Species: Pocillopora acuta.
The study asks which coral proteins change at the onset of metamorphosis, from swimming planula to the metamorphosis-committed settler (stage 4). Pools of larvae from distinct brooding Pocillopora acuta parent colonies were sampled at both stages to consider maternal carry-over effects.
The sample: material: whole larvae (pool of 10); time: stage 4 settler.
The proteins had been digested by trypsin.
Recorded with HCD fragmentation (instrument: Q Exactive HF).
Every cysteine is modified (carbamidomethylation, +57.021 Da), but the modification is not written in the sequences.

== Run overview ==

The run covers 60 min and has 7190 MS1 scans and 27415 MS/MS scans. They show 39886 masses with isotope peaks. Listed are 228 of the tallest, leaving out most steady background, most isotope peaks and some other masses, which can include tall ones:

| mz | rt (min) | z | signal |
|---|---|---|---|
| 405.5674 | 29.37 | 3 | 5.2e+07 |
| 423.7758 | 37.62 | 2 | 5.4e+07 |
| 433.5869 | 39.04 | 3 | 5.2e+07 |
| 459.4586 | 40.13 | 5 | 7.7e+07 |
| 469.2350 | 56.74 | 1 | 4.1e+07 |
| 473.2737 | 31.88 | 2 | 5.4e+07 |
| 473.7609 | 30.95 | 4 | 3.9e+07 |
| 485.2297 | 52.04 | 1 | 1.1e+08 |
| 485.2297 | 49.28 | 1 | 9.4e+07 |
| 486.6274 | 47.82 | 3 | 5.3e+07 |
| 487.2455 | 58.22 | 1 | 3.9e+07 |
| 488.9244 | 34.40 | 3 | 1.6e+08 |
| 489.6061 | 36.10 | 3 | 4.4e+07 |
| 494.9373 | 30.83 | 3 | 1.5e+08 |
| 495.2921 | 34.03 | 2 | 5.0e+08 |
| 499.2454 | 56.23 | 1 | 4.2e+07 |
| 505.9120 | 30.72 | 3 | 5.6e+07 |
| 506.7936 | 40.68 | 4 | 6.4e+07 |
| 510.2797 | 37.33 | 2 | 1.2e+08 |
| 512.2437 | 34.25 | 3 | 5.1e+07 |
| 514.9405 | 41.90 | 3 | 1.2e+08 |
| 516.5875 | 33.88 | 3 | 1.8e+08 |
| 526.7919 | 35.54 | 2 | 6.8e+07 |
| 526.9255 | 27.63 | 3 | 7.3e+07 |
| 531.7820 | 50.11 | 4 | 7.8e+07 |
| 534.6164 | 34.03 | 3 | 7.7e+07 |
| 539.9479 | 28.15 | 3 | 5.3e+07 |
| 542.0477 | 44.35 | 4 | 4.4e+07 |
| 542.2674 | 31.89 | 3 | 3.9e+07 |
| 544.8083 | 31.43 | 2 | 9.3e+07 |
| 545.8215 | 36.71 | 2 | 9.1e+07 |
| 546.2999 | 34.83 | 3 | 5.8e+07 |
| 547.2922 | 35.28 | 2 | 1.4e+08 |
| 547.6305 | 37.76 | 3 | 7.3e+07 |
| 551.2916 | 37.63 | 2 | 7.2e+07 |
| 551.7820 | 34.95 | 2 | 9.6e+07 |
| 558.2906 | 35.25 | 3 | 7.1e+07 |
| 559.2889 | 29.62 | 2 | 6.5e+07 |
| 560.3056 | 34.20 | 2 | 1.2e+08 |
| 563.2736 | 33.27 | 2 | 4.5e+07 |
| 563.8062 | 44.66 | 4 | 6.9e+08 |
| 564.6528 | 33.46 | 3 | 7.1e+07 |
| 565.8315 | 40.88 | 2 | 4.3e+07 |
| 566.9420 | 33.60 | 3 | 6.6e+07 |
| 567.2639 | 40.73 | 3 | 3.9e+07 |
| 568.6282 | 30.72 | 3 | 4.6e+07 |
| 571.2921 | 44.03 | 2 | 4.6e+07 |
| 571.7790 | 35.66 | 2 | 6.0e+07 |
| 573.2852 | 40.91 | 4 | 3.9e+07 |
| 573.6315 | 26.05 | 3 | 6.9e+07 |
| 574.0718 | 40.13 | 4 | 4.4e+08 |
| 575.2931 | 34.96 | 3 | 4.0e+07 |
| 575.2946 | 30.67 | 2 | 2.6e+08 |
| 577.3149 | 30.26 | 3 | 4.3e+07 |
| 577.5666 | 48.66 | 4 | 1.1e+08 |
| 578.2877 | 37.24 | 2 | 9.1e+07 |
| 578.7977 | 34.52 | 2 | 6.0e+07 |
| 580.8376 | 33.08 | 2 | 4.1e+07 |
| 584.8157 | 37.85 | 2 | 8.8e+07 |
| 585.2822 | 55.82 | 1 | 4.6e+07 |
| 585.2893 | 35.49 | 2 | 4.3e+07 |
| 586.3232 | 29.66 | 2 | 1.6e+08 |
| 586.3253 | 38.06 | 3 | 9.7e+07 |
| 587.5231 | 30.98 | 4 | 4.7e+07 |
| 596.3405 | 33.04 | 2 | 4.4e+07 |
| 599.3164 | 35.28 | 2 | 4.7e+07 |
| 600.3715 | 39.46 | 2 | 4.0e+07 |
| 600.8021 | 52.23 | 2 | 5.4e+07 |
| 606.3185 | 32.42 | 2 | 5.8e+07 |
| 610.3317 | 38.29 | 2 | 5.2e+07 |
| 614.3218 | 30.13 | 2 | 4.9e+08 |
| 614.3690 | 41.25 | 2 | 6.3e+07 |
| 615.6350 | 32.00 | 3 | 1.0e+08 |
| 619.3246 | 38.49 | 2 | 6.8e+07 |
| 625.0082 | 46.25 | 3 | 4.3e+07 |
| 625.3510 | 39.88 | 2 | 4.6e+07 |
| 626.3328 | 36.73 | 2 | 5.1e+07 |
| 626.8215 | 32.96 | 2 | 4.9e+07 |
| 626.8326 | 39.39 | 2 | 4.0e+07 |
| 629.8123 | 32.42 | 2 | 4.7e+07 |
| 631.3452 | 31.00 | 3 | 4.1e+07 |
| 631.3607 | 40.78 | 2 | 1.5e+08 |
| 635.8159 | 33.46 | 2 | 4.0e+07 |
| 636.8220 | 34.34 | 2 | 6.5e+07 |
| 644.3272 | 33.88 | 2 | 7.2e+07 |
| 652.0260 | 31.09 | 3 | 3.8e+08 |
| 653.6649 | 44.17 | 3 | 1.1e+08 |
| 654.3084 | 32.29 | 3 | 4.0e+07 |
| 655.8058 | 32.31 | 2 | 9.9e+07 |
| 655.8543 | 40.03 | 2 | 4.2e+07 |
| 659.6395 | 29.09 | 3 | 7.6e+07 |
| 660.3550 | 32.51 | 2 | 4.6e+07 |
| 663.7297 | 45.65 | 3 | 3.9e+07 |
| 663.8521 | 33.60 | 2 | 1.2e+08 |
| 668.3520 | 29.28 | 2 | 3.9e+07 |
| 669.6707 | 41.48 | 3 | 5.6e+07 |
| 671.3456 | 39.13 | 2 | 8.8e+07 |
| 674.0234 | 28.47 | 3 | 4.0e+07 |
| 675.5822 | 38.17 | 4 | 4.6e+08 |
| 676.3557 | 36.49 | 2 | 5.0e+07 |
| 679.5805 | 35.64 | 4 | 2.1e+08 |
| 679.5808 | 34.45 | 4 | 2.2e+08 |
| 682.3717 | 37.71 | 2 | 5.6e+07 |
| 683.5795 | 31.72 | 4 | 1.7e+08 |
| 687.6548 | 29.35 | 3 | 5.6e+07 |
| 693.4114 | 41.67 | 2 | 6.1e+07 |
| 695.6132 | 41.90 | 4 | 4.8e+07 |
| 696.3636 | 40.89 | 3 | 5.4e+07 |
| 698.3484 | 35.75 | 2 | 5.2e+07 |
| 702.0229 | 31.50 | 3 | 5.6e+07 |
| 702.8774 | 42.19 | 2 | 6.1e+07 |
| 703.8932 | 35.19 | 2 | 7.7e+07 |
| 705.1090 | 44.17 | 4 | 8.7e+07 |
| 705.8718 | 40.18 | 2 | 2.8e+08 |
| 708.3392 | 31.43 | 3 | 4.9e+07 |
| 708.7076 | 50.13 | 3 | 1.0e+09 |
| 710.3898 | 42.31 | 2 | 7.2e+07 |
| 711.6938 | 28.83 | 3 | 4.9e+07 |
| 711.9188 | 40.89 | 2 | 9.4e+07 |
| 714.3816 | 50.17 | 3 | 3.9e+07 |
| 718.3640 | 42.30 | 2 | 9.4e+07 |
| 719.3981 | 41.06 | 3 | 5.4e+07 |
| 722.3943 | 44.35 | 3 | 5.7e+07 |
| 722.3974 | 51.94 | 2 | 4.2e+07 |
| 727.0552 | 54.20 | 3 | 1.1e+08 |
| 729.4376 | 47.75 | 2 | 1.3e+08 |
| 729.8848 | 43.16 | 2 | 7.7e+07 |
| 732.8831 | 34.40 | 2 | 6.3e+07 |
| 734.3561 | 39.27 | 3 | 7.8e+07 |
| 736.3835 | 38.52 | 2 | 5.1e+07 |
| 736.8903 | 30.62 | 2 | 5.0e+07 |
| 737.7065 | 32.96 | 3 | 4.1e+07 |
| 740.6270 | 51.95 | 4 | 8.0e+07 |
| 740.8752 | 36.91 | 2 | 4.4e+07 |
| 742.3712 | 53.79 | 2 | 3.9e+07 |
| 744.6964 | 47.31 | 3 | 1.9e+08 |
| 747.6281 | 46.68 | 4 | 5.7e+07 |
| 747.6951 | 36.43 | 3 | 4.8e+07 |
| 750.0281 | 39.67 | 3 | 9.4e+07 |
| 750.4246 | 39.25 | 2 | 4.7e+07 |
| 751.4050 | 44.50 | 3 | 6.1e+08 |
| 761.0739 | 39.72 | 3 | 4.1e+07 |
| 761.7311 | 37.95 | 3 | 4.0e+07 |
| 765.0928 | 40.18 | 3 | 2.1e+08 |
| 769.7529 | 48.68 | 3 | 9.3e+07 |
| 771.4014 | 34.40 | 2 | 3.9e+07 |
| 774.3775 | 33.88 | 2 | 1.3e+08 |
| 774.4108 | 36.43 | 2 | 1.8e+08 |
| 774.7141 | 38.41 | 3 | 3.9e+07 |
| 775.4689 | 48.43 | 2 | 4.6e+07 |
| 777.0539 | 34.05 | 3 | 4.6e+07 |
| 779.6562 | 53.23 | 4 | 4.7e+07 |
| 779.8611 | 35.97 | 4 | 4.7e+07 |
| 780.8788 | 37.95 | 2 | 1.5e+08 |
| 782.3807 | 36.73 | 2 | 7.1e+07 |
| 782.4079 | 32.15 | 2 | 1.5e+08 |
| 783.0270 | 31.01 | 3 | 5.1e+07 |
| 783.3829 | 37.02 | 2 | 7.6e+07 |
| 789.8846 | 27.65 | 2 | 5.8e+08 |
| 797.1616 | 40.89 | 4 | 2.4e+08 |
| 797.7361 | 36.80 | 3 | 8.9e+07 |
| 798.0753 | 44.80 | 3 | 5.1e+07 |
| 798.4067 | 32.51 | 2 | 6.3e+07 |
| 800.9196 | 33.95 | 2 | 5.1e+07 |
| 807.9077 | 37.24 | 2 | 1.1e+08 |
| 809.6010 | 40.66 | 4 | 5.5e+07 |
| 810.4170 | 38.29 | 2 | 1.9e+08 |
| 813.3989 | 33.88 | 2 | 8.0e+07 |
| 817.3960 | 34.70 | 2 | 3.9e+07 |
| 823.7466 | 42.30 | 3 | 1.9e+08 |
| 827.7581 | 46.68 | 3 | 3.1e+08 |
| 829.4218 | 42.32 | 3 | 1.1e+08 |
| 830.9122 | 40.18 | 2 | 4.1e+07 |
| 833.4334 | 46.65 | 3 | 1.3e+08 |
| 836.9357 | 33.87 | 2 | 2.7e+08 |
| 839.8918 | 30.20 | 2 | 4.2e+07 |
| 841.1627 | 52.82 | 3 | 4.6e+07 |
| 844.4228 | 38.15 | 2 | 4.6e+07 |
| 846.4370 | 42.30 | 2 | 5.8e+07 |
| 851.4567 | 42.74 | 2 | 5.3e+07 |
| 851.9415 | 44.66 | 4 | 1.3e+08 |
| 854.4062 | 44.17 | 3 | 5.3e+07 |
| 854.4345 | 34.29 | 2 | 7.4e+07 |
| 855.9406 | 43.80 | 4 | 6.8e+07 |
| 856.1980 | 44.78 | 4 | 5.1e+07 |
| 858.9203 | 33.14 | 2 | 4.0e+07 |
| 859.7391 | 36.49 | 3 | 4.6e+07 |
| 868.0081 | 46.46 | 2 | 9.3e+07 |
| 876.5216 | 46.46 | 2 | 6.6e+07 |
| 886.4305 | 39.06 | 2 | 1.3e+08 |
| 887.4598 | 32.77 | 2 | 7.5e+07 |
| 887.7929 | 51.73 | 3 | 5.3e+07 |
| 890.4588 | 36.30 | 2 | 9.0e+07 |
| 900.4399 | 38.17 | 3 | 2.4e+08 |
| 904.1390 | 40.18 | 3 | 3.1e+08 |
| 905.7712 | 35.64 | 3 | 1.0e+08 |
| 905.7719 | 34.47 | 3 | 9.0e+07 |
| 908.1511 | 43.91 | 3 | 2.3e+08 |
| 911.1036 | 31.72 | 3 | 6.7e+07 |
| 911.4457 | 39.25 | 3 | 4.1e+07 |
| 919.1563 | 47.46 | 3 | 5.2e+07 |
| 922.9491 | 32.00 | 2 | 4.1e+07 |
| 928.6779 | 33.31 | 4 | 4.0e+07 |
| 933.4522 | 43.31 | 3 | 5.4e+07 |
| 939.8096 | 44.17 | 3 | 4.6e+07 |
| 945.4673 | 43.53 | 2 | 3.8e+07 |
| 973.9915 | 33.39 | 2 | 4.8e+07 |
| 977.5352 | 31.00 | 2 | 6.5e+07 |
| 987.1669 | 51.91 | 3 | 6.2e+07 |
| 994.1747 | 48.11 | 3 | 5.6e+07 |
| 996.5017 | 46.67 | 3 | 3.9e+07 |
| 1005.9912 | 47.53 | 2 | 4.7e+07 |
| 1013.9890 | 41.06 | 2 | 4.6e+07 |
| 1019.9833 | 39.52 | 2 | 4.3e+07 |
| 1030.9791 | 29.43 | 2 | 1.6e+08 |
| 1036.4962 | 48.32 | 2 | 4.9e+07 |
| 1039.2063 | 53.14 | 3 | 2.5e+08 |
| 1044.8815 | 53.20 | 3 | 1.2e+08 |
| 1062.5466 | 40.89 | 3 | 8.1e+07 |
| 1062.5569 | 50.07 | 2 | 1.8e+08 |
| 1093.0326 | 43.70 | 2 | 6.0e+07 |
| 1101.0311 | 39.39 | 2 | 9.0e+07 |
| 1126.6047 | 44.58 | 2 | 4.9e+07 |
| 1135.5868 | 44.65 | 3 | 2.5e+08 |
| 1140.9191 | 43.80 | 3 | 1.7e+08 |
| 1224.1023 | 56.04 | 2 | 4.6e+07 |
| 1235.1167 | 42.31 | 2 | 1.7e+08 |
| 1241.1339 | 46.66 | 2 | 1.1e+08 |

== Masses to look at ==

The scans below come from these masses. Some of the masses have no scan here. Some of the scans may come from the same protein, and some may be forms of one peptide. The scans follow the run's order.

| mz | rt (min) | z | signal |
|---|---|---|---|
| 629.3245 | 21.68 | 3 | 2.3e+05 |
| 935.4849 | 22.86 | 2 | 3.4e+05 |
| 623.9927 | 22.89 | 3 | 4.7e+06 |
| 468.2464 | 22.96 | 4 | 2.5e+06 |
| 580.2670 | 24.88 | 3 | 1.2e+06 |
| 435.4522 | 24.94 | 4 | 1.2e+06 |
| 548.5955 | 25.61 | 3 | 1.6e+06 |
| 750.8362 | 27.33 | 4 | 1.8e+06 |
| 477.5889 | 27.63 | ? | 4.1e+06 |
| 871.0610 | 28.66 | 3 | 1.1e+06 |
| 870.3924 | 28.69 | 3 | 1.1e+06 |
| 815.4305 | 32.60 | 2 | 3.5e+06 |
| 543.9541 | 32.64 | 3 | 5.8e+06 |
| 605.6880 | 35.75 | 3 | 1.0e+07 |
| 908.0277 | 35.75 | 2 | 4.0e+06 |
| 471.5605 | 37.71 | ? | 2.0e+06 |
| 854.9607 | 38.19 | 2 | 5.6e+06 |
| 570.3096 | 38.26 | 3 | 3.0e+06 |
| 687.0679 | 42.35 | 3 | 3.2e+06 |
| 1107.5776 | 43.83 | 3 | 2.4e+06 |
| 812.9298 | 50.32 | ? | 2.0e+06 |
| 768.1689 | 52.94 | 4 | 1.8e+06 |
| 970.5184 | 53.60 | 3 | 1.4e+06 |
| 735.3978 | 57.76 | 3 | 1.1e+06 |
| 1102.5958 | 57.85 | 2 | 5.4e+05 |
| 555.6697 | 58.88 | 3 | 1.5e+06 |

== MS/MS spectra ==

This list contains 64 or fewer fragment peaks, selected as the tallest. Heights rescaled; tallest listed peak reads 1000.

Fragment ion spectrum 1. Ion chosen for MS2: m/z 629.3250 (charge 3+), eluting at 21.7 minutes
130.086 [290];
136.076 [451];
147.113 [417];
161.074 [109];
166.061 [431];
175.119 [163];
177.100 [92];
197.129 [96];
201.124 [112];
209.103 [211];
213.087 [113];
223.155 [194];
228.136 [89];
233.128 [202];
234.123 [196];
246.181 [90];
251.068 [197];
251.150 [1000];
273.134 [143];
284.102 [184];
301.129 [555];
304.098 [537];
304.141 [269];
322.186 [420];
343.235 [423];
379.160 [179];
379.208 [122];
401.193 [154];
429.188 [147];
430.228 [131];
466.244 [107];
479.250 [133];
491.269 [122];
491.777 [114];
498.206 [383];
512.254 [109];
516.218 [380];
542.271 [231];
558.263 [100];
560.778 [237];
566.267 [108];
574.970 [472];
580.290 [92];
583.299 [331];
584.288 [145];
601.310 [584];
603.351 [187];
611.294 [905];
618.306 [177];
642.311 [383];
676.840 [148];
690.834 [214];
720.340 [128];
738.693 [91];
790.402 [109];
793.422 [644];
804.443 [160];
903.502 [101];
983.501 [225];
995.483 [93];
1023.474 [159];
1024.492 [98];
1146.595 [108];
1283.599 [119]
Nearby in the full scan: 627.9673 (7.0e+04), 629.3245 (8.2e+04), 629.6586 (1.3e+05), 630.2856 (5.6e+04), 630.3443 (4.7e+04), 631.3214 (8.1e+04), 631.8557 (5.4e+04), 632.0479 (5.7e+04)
Labelled peaks: 793.422 y14²⁺, 301.129 b2, 574.970 y15³⁺, 136.076 immonium Y, 343.235 y3, 147.113 y1, 642.311 b11²⁺, 130.086 y1-NH3, 560.778 b10²⁺, 690.834 b12²⁺, 603.351 y5, 273.134 a2, 512.254 b9²⁺, 246.181 y2
Proposed sequence: YHGVRP[+15.9949]APEPYPYPVK [very weak] / YHGVRPAP[+15.9949]EPYPYPVK [very weak] / YHGVRPAPEP[+15.9949]YPYPVK [very weak]
These differ only in where the modification sits.

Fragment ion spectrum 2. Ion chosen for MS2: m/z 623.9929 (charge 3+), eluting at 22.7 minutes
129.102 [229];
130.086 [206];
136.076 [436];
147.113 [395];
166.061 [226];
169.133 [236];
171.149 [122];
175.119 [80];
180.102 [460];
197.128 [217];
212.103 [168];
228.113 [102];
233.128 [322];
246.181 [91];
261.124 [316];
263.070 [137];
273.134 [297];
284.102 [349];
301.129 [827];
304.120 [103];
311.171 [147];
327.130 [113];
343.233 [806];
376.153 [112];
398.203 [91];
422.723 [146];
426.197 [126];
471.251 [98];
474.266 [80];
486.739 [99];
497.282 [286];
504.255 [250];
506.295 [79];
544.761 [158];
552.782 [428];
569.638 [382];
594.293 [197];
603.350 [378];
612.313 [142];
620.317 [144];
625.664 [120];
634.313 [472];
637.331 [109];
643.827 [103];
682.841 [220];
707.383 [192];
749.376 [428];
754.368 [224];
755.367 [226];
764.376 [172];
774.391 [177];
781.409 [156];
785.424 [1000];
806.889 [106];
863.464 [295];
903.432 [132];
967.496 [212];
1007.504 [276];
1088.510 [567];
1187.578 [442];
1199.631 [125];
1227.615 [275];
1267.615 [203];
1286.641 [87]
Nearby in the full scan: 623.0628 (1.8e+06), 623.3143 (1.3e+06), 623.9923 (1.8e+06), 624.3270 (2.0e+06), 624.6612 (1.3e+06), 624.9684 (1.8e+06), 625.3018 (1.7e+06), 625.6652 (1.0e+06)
Labelled peaks: 785.424 y14²⁺, 301.129 b2, 343.233 y3, 634.313 b11²⁺, 136.076 immonium Y, 552.782 b10²⁺, 147.113 y1, 569.638 y15³⁺, 603.350 y5, 273.134 a2, 863.464 y7, 1007.504 b9, 504.255 b9²⁺, 169.133 int PV-CO, 129.102 y1-H2O, 755.367 b13-H2O²⁺, 682.841 b12²⁺, 197.128 int PV, 130.086 y1-NH3, 1267.615 b11, 707.383 y12²⁺, 764.376 b13²⁺, 781.409 b7, 620.317 y11-H2O²⁺, 246.181 y2, 506.295 y4
Proposed sequence: YHGVRPAPEPYPYPVK [very strong]
Further peaks fit a co-eluting peptide: IM[+15.9949]DPNVVGQEHYEVAR (3+, m/z 624.97): 175.119 y1, 261.124 b2, 376.153 b3, 474.266 y4, 637.331 y5, 774.391 y6, 903.432 y7, 1088.510 y9, 1187.578 y10, 1286.641 y11

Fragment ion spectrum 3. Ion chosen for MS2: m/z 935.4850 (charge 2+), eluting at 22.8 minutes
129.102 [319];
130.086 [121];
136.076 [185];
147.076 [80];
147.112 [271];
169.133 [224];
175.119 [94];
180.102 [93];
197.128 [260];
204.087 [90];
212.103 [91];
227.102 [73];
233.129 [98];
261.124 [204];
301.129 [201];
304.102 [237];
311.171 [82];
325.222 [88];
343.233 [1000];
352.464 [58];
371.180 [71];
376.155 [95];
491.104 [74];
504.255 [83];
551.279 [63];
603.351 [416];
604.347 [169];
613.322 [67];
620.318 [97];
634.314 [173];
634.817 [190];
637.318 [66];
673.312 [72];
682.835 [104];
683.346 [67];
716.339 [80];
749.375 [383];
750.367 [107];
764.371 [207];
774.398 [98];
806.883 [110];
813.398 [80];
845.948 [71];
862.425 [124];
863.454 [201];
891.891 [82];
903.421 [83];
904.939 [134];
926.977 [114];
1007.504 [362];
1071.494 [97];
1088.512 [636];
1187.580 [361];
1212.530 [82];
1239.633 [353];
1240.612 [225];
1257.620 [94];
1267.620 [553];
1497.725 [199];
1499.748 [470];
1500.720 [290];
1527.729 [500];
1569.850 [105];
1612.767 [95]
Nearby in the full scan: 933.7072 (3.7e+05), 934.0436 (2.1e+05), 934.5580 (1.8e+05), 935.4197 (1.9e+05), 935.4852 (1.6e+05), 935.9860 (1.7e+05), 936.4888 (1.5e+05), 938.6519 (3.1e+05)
The same neutral mass as scan 2, in a different charge state and at about the same time. Recurring here: scan 2's b9²⁺, b11, b11²⁺, b12²⁺, b13²⁺, y1, y3 and y5.
Labelled peaks: 343.233 y3, 1267.620 b11, 1527.729 b13, 1499.748 a13, 603.351 y5, 1007.504 b9, 1239.633 y11-H2O, 129.102 y1-H2O, 147.112 y1, 197.128 int PV, 1240.612 y11-NH3, 169.133 int PV-CO, 764.371 b13²⁺, 261.124 int PY, 301.129 b2, 634.817 b11²⁺ 13C, 136.076 immonium Y, 634.314 b11²⁺, 862.425 b15²⁺, 130.086 y1-NH3, 926.977 prec-NH3²⁺, 1569.850 y14, 682.835 b12²⁺, 233.129 int PY-CO, 620.318 y11-H2O²⁺, 325.222 y3-H2O, 504.255 b9²⁺, 227.102 int PE, 613.322 b5
Proposed sequence: YHGVRPAPEPYPYPVK [strong]

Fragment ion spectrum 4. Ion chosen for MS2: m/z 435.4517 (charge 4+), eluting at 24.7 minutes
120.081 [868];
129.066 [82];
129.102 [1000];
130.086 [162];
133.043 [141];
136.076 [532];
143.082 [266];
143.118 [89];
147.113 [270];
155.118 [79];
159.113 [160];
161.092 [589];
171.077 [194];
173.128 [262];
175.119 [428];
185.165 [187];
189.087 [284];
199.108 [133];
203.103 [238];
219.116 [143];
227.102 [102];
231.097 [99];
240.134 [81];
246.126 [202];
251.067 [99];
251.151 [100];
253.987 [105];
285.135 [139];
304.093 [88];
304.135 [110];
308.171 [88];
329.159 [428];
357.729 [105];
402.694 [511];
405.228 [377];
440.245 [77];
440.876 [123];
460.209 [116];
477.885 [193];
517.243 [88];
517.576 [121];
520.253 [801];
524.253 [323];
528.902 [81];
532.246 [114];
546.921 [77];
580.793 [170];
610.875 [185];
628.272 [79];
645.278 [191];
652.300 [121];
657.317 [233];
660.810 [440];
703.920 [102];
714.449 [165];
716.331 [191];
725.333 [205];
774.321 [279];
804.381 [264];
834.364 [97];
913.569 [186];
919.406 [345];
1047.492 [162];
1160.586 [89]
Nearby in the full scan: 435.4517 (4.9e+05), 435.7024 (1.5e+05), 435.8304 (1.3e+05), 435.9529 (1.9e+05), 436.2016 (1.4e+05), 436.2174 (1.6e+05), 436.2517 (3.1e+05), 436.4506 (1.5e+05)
Labelled peaks: 120.081 immonium F, 520.253 y4, 161.092 a2, 402.694 y6²⁺, 660.810 y10²⁺, 175.119 y1, 329.159 y5²⁺, 405.228 y3, 919.406 y7, 524.253 y8²⁺, 189.087 b2, 774.321 b13-NH3²⁺, 804.381 y6, 203.103 int TE-CO, 657.317 y5, 725.333 y11²⁺, 171.077 b2-H2O, 716.331 y11-H2O²⁺, 580.793 y9²⁺, 1047.492 y8, 133.043 immonium C(cam), 285.135 int FH, 440.876 y10³⁺, 517.576 y12³⁺, 652.300 y10-NH3²⁺, 460.209 y7²⁺, 231.097 int TE, 1160.586 y9, 517.243 int CLKD
Proposed sequence: TSTECLKDFHDMVR [very strong]

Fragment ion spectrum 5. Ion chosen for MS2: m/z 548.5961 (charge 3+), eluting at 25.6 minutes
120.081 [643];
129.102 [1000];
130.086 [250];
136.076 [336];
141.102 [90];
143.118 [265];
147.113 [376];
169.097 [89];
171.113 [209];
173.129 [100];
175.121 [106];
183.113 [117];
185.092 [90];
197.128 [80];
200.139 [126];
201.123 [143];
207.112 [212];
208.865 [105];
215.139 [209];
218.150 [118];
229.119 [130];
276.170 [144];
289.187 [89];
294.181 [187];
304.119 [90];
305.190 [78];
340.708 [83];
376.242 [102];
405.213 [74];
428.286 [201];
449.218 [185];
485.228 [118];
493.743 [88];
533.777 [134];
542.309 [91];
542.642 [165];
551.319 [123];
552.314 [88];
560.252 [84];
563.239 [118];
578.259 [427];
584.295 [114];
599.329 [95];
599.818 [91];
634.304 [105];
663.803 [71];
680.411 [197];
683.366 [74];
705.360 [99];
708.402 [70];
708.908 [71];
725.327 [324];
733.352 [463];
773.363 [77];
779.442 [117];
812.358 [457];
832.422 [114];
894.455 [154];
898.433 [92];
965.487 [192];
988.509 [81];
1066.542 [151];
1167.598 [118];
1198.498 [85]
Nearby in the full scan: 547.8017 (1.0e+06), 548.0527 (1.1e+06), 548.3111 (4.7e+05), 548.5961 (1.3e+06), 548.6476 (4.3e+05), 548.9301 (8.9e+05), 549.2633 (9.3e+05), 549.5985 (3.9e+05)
Labelled peaks: 129.102 y1-H2O, 120.081 immonium F, 733.352 b7, 812.358 y7, 578.259 y5, 147.113 y1, 725.327 y6, 143.118 a2, 130.086 y1-NH3, 171.113 b2, 449.218 y4, 201.123 y2-NH3, 200.139 y2-H2O, 218.150 y2, 832.422 b8, 705.360 a7, 289.187 y3, 1198.498 y11, 560.252 y5-H2O, 663.803 y12²⁺
Proposed sequence: VAFKGDDVSFECAAK [very strong]

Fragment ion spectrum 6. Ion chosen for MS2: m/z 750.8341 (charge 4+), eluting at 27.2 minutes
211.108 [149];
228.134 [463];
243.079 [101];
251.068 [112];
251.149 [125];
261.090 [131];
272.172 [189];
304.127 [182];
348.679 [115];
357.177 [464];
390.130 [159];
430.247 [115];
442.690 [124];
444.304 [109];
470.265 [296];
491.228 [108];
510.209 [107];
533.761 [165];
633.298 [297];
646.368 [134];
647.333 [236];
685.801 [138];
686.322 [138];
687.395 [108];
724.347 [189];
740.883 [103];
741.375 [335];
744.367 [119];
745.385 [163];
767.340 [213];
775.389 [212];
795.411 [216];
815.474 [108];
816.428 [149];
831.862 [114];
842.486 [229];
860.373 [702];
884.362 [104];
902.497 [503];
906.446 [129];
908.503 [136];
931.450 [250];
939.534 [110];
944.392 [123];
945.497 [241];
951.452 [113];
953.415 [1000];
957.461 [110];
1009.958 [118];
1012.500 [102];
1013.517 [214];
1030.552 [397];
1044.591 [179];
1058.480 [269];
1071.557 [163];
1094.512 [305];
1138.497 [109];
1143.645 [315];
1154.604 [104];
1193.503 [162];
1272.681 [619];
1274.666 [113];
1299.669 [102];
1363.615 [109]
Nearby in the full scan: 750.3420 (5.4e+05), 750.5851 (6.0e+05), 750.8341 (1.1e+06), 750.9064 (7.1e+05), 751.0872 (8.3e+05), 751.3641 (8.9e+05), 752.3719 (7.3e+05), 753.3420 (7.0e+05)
Labelled peaks: 953.415 y15²⁺, 860.373 y14²⁺, 1094.512 b9, 1058.480 y17²⁺, 767.340 y12²⁺, 724.347 b6, 685.801 y11²⁺, 646.368 y5, 442.690 b7²⁺, 944.392 y15-H2O²⁺, 744.367 y6-NH3, 1009.958 y16²⁺, 831.862 y13²⁺, 1138.497 y18²⁺, 444.304 y3, 510.209 b4-H2O, 884.362 b7
Proposed sequence: M[+15.9949]DKHPVCPIWGEYGYCQTDSDIRR selected as M+1 [strong]

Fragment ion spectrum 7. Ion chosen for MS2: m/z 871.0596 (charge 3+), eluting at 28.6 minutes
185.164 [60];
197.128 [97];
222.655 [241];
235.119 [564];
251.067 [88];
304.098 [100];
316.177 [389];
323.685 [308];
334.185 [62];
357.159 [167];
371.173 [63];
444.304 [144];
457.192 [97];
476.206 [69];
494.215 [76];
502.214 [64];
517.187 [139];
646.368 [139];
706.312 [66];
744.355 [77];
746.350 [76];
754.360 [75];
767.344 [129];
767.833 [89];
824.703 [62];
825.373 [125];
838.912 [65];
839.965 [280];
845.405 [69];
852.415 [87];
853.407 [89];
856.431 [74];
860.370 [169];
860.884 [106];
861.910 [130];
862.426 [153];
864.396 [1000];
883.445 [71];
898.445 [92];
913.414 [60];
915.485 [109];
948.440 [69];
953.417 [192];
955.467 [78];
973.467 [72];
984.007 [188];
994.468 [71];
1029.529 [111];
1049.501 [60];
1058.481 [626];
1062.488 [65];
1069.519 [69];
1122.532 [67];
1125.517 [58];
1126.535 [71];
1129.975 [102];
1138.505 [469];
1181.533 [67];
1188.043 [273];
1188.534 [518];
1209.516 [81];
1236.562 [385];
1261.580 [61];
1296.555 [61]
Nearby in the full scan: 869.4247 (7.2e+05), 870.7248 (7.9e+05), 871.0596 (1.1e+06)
Labelled peaks: 864.396 prec-H2O³⁺, 1058.481 y17²⁺, 235.119 b2, 1188.534 y19²⁺ 13C, 1138.505 y18²⁺, 316.177 b3-H2O, 1236.562 y20²⁺, 323.685 y5²⁺, 1188.043 y19²⁺, 222.655 y3²⁺, 953.417 y15²⁺, 860.370 y14²⁺, 357.159 int PVC, 862.426 y7, 444.304 y3, 646.368 y5, 767.344 y12²⁺, 1129.975 y18-NH3²⁺, 197.128 int PV, 1209.516 b20-NH3²⁺, 744.355 y6-NH3, 494.215 b4, 746.350 int PIWGEY, 973.467 y8-NH3, 476.206 b4-H2O, 845.405 y7-NH3, 371.173 int CPI, 334.185 b3, 824.703 y20³⁺, 1296.555 y10-NH3
Proposed sequence: HPVCPIWGEYGYCQTDSDIRR selected as M+2 [very strong]

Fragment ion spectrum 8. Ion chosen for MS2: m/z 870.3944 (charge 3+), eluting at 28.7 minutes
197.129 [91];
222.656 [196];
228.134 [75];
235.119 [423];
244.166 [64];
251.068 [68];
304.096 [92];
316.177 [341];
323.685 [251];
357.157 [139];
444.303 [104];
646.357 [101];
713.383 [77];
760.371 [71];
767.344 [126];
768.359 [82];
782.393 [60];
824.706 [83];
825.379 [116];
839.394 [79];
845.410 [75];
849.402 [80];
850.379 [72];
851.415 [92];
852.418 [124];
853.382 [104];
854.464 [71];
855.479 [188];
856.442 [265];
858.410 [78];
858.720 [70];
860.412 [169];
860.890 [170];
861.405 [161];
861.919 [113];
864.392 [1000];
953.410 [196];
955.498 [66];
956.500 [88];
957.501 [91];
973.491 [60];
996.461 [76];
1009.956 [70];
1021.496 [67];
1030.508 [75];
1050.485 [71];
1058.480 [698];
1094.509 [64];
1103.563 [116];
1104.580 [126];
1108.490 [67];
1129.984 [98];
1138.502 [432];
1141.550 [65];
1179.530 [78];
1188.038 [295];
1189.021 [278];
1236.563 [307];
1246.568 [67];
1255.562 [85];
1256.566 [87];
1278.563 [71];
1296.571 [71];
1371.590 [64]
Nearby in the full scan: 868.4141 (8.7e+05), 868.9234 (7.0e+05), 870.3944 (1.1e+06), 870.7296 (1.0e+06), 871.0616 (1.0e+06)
Labelled peaks: 864.392 prec-H2O³⁺, 1058.480 y17²⁺, 1138.502 y18²⁺, 235.119 b2, 316.177 b3-H2O, 1236.563 y20²⁺, 1188.038 y19²⁺, 323.685 y5²⁺, 953.410 y15²⁺, 222.656 y3²⁺, 357.157 int PVC, 767.344 y12²⁺, 444.303 y3, 646.357 y5, 1129.984 y18-NH3²⁺, 197.129 int PV, 824.706 y20³⁺, 1179.530 y19-NH3²⁺, 845.410 y7-NH3, 1278.563 b11-H2O, 1296.571 b11, 1009.956 y16²⁺
Proposed sequence: HPVCPIWGEYGYCQTDSDIRR [very strong]

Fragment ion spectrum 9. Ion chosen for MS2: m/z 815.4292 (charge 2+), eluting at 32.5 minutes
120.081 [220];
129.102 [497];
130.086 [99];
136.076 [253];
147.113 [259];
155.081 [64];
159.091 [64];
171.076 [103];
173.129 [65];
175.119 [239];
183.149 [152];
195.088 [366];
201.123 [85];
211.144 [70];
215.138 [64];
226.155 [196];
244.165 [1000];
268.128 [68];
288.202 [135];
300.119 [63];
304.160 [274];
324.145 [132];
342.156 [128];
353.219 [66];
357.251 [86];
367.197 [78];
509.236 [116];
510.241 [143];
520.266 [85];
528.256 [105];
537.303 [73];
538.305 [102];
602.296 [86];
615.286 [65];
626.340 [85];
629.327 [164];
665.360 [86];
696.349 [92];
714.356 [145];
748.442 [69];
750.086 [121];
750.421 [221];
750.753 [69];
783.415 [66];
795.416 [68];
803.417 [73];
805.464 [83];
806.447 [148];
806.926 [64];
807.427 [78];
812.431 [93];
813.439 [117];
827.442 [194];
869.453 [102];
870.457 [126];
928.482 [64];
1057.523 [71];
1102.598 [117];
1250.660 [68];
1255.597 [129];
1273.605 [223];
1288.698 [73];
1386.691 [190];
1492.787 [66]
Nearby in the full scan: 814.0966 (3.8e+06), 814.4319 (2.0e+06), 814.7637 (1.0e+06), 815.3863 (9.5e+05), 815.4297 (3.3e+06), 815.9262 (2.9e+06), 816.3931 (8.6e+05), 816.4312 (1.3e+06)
Labelled peaks: 244.165 y2, 129.102 y1-H2O, 195.088 b2, 147.113 y1, 1273.605 b12, 120.081 immonium F, 226.155 y2-H2O, 827.442 b8, 1386.691 b13, 183.149 int IP-CO, 714.356 b7, 510.241 b5-H2O, 324.145 b3-H2O, 1255.597 b12-H2O, 342.156 b3, 1102.598 y10, 528.256 b5, 130.086 y1-NH3, 696.349 b7-H2O, 357.251 y3, 520.266 b10-H2O²⁺, 1288.698 y12, 803.417 y7, 1057.523 b10, 211.144 int IP, 1492.787 y14, 615.286 b6, 928.482 b9, 215.138 int IT
Proposed sequence: HGFSVSVITESEIPK [very strong]

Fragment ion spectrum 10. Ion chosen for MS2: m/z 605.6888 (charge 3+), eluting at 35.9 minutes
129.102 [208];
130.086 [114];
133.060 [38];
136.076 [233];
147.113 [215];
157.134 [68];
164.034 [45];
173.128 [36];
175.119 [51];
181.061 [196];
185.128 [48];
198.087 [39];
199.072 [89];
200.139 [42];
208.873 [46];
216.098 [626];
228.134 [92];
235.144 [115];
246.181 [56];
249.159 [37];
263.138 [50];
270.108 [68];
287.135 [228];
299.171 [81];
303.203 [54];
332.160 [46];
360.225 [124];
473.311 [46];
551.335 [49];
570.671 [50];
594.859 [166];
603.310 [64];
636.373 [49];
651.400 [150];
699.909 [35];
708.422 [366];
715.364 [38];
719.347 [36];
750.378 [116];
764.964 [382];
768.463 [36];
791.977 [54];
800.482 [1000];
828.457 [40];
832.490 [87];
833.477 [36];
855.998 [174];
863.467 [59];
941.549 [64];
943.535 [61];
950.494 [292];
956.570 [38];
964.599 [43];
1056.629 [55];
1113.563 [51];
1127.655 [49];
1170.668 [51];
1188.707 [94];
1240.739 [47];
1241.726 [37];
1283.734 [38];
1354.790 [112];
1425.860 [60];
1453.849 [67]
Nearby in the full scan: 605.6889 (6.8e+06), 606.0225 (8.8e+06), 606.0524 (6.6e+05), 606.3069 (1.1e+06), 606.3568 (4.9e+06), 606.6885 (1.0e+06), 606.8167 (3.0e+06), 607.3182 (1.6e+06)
Labelled peaks: 800.482 y15²⁺, 216.098 b2, 764.964 y14²⁺, 708.422 y13²⁺, 136.076 immonium Y, 287.135 b3, 147.113 y1, 129.102 y1-H2O, 855.998 y16-NH3²⁺, 594.859 y11²⁺, 651.400 y12²⁺, 360.225 y4, 235.144 int VY-CO, 130.086 y1-NH3, 1188.707 y11, 228.134 int LN, 199.072 b2-NH3, 832.490 y8, 299.171 int ALN, 157.134 int AL-CO, 270.108 b3-NH3, 246.181 y2, 303.203 y3, 791.977 y15-NH3²⁺, 263.138 int VY, 636.373 y6, 185.128 int AL, 473.311 y5, 200.139 int LN-CO, 198.087 b2-H2O, 699.909 y13-NH3²⁺
Proposed sequence: SQALNLSIRPVYLGGVK [very strong]

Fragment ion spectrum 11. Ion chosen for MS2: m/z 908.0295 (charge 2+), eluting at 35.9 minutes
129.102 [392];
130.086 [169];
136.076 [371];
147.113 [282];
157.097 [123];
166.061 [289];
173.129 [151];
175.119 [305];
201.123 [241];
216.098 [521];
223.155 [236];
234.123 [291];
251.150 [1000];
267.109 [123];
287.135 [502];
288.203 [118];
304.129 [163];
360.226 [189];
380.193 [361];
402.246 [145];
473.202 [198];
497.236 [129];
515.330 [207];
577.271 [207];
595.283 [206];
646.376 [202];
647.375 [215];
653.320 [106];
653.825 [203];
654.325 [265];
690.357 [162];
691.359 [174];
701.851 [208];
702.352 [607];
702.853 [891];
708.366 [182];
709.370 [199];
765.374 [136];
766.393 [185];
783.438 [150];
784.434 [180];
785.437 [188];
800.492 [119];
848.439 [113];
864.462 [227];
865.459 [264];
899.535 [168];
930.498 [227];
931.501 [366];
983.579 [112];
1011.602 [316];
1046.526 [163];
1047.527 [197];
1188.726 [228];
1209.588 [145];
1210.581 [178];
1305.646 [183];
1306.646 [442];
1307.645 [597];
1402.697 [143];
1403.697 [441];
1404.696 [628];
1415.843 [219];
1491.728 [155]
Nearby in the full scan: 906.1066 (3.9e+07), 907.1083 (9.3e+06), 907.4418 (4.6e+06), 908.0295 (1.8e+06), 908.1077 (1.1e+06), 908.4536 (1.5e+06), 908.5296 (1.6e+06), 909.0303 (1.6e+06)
Same neutral mass as scan 10, at another charge and at about the same time. Recurring here: that scan's b2, b3, y1, y4, y11 and y15²⁺.
Labelled peaks: 216.098 b2, 287.135 b3, 129.102 y1-H2O, 136.076 immonium Y, 147.113 y1, 1188.726 y11, 1415.843 y13, 360.226 y4, 785.437 b15²⁺, 130.086 y1-NH3, 497.236 b5-NH3, 800.492 y15²⁺, 983.579 b9
Proposed sequence: SQALNLSIRPVYLGGVK [very strong]

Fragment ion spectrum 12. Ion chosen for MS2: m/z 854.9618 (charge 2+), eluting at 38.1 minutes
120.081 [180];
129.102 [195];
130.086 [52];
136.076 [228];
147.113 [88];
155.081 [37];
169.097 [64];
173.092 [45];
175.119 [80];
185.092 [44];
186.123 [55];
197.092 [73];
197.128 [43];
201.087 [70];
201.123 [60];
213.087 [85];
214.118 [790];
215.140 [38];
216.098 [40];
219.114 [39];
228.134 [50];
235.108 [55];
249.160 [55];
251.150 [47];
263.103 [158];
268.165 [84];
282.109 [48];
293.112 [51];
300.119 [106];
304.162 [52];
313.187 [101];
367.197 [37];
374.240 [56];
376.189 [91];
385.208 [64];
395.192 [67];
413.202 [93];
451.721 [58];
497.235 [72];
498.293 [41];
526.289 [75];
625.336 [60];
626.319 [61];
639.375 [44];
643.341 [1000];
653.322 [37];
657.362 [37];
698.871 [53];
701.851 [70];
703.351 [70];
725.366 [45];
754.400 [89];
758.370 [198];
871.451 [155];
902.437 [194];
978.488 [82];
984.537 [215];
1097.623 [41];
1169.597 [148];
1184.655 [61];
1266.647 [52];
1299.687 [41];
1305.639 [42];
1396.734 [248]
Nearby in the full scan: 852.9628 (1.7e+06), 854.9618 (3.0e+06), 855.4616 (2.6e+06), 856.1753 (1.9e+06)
Labelled peaks: 643.341 y6, 214.118 b2, 1396.734 y13, 984.537 y9, 758.370 y7, 129.102 y1-H2O, 871.451 y8, 300.119 int PDS, 313.187 b3, 413.202 int PDSI, 147.113 y1, 213.087 int PD, 526.289 int PDSIL, 197.092 b2-NH3, 497.235 int PGDNI, 1184.655 y11, 626.319 y6-NH3, 201.123 int SI, 625.336 y6-H2O, 374.240 y3, 186.123 a2, 698.871 y13²⁺, 130.086 y1-NH3, 228.134 int NI, 282.109 int PDS-H2O, 185.092 int PD-CO, 639.375 int PDSILL, 197.128 int VP, 1299.687 y12, 1097.623 y10, 155.081 int PG
Proposed sequence: VNVPDSILLDPGDNIK [very strong]

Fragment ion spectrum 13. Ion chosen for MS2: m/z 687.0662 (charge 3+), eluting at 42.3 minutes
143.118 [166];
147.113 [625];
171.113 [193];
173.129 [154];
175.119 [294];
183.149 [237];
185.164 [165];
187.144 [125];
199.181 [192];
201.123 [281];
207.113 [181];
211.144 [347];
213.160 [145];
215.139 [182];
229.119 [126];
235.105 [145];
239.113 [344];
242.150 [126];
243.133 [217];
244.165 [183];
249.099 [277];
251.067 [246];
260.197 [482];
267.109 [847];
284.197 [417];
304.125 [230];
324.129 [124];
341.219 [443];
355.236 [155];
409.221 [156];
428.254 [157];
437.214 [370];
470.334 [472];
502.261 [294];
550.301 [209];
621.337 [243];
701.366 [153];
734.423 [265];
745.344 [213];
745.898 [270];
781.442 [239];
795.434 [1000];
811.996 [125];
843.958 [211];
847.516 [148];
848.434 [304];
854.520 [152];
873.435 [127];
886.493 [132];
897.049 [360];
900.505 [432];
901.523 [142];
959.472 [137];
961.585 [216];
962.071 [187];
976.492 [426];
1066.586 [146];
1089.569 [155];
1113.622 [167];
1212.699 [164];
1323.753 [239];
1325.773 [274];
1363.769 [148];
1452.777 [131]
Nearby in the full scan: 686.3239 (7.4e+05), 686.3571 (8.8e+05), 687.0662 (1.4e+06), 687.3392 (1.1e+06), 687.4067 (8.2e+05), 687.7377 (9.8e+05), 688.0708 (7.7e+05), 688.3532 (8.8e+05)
Labelled peaks: 795.434 b15²⁺, 267.109 b2, 147.113 y1, 260.197 y2, 470.334 y4, 900.505 b17²⁺, 437.214 b4, 897.049 y17²⁺, 211.144 int PL, 239.113 a2, 201.123 int VT, 249.099 b2-H2O, 1325.773 y12, 745.898 b14²⁺, 734.423 b7, 621.337 b6, 183.149 int PL-CO, 843.958 b16²⁺, 550.301 b5, 1113.622 y10, 185.164 int LV-CO, 1212.699 y11, 409.221 a4, 355.236 int GILA, 173.129 int VT-CO, 847.516 b8, 213.160 int LV, 187.144 y3²⁺, 811.996 y15²⁺, 324.129 b3
Proposed sequence: HEGILAILVTDRDGVPLIK [very strong]
Further peaks fit a co-eluting peptide: IGLIQFCISPPK (2+, m/z 686.89): 171.113 b2, 244.165 y2, 284.197 b3, 341.219 y3, 428.254 y4, 701.366 y6, 848.434 y7, 976.492 y8, 1089.569 y9

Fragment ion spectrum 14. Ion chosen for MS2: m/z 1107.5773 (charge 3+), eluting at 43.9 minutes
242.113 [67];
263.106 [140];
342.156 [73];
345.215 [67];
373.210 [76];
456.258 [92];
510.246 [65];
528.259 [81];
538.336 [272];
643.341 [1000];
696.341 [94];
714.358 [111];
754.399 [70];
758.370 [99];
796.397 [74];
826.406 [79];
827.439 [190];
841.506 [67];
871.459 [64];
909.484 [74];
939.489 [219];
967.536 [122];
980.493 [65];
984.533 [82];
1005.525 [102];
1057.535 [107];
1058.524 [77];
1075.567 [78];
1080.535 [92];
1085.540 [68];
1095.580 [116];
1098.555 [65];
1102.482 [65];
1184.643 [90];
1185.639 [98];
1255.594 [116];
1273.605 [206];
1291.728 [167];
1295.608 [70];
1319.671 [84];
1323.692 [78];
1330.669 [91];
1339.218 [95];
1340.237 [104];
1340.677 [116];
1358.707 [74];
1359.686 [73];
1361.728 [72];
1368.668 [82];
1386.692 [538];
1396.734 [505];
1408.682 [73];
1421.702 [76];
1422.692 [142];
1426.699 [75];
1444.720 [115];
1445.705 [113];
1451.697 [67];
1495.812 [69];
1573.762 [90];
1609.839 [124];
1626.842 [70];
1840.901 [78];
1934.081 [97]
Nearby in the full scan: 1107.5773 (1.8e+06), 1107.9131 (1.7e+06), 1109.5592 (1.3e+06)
Labelled peaks: 643.341 y6, 1386.692 b13, 1396.734 y13, 538.336 int PKVNV, 1273.605 b12, 827.439 b8, 1609.839 y15, 967.536 y18²⁺, 1255.594 b12-H2O, 714.358 b7, 1057.535 b10, 758.370 y7, 1185.639 y11 13C, 1934.081 y18, 1339.218 b25²⁺, 696.341 b7-H2O, 1184.643 y11, 984.533 y9, 1368.668 b13-H2O, 528.259 b5, 373.210 int SVSV, 342.156 b3, 1495.812 y14, 510.246 b5-H2O, 871.459 y8
Proposed sequence: HGFSVSVITESEIPKVNVPDSILLDPGDNIK selected as M+1 [very strong]

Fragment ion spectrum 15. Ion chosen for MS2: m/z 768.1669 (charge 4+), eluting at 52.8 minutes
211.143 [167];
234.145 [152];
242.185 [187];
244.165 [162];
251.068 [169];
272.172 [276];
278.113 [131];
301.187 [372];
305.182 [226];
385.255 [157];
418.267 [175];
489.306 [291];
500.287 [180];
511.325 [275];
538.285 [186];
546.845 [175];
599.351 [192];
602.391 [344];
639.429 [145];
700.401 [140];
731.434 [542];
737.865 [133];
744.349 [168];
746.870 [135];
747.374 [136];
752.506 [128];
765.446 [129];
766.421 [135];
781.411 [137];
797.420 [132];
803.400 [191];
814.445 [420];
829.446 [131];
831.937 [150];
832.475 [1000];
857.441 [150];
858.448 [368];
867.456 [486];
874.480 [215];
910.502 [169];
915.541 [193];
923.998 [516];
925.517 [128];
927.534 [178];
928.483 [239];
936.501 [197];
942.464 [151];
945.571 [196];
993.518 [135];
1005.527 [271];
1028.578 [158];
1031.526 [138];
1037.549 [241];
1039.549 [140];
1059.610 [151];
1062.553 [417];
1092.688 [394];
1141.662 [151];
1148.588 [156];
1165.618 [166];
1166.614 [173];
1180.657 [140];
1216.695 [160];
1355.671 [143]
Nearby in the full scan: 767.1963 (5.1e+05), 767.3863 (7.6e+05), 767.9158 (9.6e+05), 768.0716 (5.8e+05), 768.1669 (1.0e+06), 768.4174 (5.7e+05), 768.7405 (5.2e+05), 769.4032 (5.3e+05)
Labelled peaks: 832.475 y8, 731.434 y7, 923.998 b17²⁺, 867.456 b16²⁺, 1062.553 b19²⁺, 858.448 b16-H2O²⁺, 602.391 y6, 489.306 y5, 1005.527 b18²⁺, 305.182 y3, 945.571 y9, 242.185 b2, 927.534 y9-H2O, 418.267 y4, 211.143 int PL, 234.145 y2, 1059.610 y10, 831.937 b15²⁺, 781.411 b14²⁺, 278.113 int YN
Proposed sequence: IKPLNEASDIETHLTALYNLTELALASK selected as M+1 [very strong]

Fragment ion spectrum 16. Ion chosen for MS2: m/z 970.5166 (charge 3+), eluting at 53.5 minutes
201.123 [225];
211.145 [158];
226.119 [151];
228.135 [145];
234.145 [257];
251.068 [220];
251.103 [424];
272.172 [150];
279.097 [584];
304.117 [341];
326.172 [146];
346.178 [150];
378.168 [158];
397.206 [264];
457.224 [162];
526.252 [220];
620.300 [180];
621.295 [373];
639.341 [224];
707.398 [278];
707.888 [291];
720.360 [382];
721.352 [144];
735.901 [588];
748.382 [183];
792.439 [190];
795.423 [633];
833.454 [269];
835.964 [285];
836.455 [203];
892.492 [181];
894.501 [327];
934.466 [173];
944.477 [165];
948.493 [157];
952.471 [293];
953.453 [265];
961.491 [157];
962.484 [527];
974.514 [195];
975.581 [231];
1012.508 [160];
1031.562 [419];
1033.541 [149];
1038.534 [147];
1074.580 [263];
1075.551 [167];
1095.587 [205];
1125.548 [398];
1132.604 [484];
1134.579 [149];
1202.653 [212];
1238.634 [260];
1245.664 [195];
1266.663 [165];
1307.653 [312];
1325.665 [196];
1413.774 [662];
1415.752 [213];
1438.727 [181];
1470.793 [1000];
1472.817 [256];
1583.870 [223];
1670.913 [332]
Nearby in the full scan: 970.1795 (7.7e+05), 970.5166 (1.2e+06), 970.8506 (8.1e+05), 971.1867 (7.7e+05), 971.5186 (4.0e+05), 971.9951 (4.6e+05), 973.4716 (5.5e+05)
Labelled peaks: nothing assigned
Proposed sequence: none found

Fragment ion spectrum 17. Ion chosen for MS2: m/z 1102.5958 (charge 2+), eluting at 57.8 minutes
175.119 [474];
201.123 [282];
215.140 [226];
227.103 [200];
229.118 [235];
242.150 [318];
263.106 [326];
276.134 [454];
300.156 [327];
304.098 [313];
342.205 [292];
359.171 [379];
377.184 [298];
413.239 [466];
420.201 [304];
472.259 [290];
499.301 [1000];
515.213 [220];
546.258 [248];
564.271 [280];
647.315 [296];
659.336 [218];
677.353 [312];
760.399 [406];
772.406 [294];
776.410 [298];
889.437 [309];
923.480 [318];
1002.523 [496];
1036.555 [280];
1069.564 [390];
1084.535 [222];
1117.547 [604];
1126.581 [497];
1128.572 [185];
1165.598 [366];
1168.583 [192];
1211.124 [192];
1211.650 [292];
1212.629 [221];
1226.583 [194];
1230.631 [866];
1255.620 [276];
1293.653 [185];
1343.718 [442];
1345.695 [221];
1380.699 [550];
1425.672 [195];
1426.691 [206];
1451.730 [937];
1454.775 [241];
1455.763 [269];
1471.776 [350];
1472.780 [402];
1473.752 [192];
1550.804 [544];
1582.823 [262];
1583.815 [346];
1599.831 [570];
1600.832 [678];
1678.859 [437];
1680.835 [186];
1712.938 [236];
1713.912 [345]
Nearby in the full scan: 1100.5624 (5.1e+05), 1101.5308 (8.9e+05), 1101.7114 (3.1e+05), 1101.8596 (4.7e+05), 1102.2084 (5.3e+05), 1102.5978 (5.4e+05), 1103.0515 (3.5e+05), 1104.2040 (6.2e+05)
Labelled peaks: 1451.730 y14, 1600.832 b15, 1380.699 y13, 1550.804 y15, 175.119 y1, 413.239 b4, 1678.859 y16, 359.171 int IGGM, 1165.598 y11, 1583.815 b15-NH3, 300.156 int DLA, 242.150 int AIG, 923.480 y9, 420.201 y4, 776.410 y8, 342.205 b3, 201.123 a2, 1036.555 y10, 1582.823 b15-H2O, 229.118 b2, 1293.653 y12
Proposed sequence: IDLALQVASQELFTAAIGGMR [very strong]

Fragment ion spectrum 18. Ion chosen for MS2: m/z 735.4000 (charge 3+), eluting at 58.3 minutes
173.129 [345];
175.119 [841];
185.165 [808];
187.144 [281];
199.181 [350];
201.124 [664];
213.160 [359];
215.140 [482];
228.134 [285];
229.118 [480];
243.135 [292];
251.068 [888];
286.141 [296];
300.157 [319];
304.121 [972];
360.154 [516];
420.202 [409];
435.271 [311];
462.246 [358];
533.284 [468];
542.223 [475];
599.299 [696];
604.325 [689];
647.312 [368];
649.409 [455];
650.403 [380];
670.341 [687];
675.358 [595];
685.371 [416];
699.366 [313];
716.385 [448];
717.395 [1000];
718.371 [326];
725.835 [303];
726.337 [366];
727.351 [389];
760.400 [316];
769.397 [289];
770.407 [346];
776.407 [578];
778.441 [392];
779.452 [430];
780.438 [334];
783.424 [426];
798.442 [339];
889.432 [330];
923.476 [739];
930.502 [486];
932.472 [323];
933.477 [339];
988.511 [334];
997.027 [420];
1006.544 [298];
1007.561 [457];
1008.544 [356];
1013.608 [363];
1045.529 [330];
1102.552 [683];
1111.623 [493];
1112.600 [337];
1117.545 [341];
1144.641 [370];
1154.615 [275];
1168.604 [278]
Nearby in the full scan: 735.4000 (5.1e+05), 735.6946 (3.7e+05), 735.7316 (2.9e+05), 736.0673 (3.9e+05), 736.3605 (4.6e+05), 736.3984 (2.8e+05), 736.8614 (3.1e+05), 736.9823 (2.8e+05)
Same neutral mass as scan 17, in a different charge state and at about the same time. Shared peaks include scan 17's b2, y1, y4, y8 and y9.
Labelled peaks: 175.119 y1, 923.476 y9, 604.325 y6, 201.124 a2, 675.358 y7, 776.407 y8, 229.118 b2, 533.284 y5, 420.202 y4, 462.246 y9²⁺, 300.157 int DLA, 228.134 int IGG, 1168.604 b11
Proposed sequence: IDLALQVASQELFTAAIGGMR [strong]

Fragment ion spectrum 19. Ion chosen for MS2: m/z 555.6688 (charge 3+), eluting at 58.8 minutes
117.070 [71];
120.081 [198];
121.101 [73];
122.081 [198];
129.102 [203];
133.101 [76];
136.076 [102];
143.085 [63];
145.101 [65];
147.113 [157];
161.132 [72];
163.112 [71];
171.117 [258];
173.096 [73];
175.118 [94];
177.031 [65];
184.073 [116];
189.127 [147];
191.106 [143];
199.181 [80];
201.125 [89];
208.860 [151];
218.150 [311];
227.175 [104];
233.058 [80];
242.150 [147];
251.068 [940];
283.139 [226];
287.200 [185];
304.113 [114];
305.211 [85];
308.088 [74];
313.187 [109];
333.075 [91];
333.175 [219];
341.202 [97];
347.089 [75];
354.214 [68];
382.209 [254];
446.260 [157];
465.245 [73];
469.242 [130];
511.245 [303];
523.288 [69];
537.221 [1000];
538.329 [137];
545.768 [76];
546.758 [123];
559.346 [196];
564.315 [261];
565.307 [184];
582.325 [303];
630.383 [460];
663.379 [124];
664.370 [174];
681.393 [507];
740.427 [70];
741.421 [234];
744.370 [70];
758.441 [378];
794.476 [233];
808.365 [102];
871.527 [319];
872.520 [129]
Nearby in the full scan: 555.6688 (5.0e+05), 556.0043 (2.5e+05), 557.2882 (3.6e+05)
Labelled peaks: 681.393 b7, 630.383 y6, 758.441 y7, 871.527 y8, 218.150 y2, 582.325 b6, 564.315 b6-H2O, 382.209 b4, 741.421 y7-NH3, 794.476 b8, 283.139 b3, 333.175 y3, 129.102 y1-H2O, 559.346 y5, 664.370 b7-NH3, 446.260 y4, 147.113 y1, 242.150 int LQ, 469.242 b5, 663.379 b7-H2O, 313.187 int LQA, 227.175 int IL, 201.125 y2-NH3, 199.181 int IL-CO, 740.427 y7-H2O, 354.214 a4
Proposed sequence: PANVSLVILQALLDAK [very strong]

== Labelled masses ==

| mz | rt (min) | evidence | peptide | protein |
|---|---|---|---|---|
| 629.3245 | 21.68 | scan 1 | YHGVRP[+15.9949]APEPYPYPVK (only a guess) | ShKT domain-containing protein (A0A3M6T4R0), if the peptide is right |
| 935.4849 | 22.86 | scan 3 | YHGVRPAPEPYPYPVK | ShKT domain-containing protein (A0A3M6T4R0) |
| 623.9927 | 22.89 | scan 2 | YHGVRPAPEPYPYPVK | ShKT domain-containing protein (A0A3M6T4R0) |
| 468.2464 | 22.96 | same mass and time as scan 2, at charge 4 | YHGVRPAPEPYPYPVK | ShKT domain-containing protein (A0A3M6T4R0) |
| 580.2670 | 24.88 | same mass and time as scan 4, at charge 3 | TSTECLKDFHDMVR | ShKT domain-containing protein (A0A3M6T4R0) |
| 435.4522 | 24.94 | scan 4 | TSTECLKDFHDMVR | ShKT domain-containing protein (A0A3M6T4R0) |
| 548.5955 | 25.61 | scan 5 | VAFKGDDVSFECAAK | Ig-like domain-containing protein (A0AAU9VXM8) |
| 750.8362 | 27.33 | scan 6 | M[+15.9949]DKHPVCPIWGEYGYCQTDSDIRR selected as M+1 | ShKT domain-containing protein (A0A3M6T4R0) |
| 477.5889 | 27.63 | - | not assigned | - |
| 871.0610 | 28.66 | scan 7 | HPVCPIWGEYGYCQTDSDIRR selected as M+2 | ShKT domain-containing protein (A0A3M6T4R0) |
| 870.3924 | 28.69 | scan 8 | HPVCPIWGEYGYCQTDSDIRR | ShKT domain-containing protein (A0A3M6T4R0) |
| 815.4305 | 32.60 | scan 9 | HGFSVSVITESEIPK | Ig-like domain-containing protein (A0AAU9VXM8) |
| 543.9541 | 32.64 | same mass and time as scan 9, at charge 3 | HGFSVSVITESEIPK | Ig-like domain-containing protein (A0AAU9VXM8) |
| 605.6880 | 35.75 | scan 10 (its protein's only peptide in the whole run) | SQALNLSIRPVYLGGVK | WAP domain-containing protein (A0A3M6UT05) (rests on one peptide) |
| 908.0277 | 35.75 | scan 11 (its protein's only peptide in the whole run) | SQALNLSIRPVYLGGVK | WAP domain-containing protein (A0A3M6UT05) (rests on one peptide) |
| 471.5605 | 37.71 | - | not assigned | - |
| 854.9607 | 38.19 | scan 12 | VNVPDSILLDPGDNIK | Ig-like domain-containing protein (A0AAU9VXM8) |
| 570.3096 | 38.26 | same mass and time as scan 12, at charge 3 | VNVPDSILLDPGDNIK | Ig-like domain-containing protein (A0AAU9VXM8) |
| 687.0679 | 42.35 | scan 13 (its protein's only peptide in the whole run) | HEGILAILVTDRDGVPLIK | Roadblock/LAMTOR2 domain-containing protein (A0A3M6URE9) (rests on one peptide) |
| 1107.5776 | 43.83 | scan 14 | HGFSVSVITESEIPKVNVPDSILLDPGDNIK selected as M+1 | Ig-like domain-containing protein (A0AAU9VXM8) |
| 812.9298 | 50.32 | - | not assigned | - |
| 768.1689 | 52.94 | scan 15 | IKPLNEASDIETHLTALYNLTELALASK selected as M+1 | Poly [ADP-ribose] polymerase (A0A3M6U8G5) |
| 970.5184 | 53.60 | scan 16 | not assigned | - |
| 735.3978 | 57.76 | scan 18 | IDLALQVASQELFTAAIGGMR | Uncharacterized protein (A0AAU9WNF8) |
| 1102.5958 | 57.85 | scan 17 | IDLALQVASQELFTAAIGGMR | Uncharacterized protein (A0AAU9WNF8) |
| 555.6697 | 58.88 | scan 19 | PANVSLVILQALLDAK | Poly [ADP-ribose] polymerase (A0A3M6U8G5) |

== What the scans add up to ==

- Scans 2, 3, 4, 6, 7 and 8: 4 peptides of ShKT domain-containing protein (pdam_00003792, A0A3M6T4R0, Pocillopora damicornis). These scans cover residues 91-104, 166-189 and 198-213 of its 286 residues. Scan 1 may belong here too.
- Scans 5, 9, 12 and 14: 4 peptides of Ig-like domain-containing protein (PMEA_00021790, A0AAU9VXM8, Pocillopora meandrina). These scans cover residues 137-167 and 266-280 of its 429 residues.
- Scans 15 and 19: 2 peptides of Poly [ADP-ribose] polymerase (pdam_00013936, A0A3M6U8G5, Pocillopora damicornis). These scans cover residues 1374-1389 and 2259-2286 of its 2525 residues.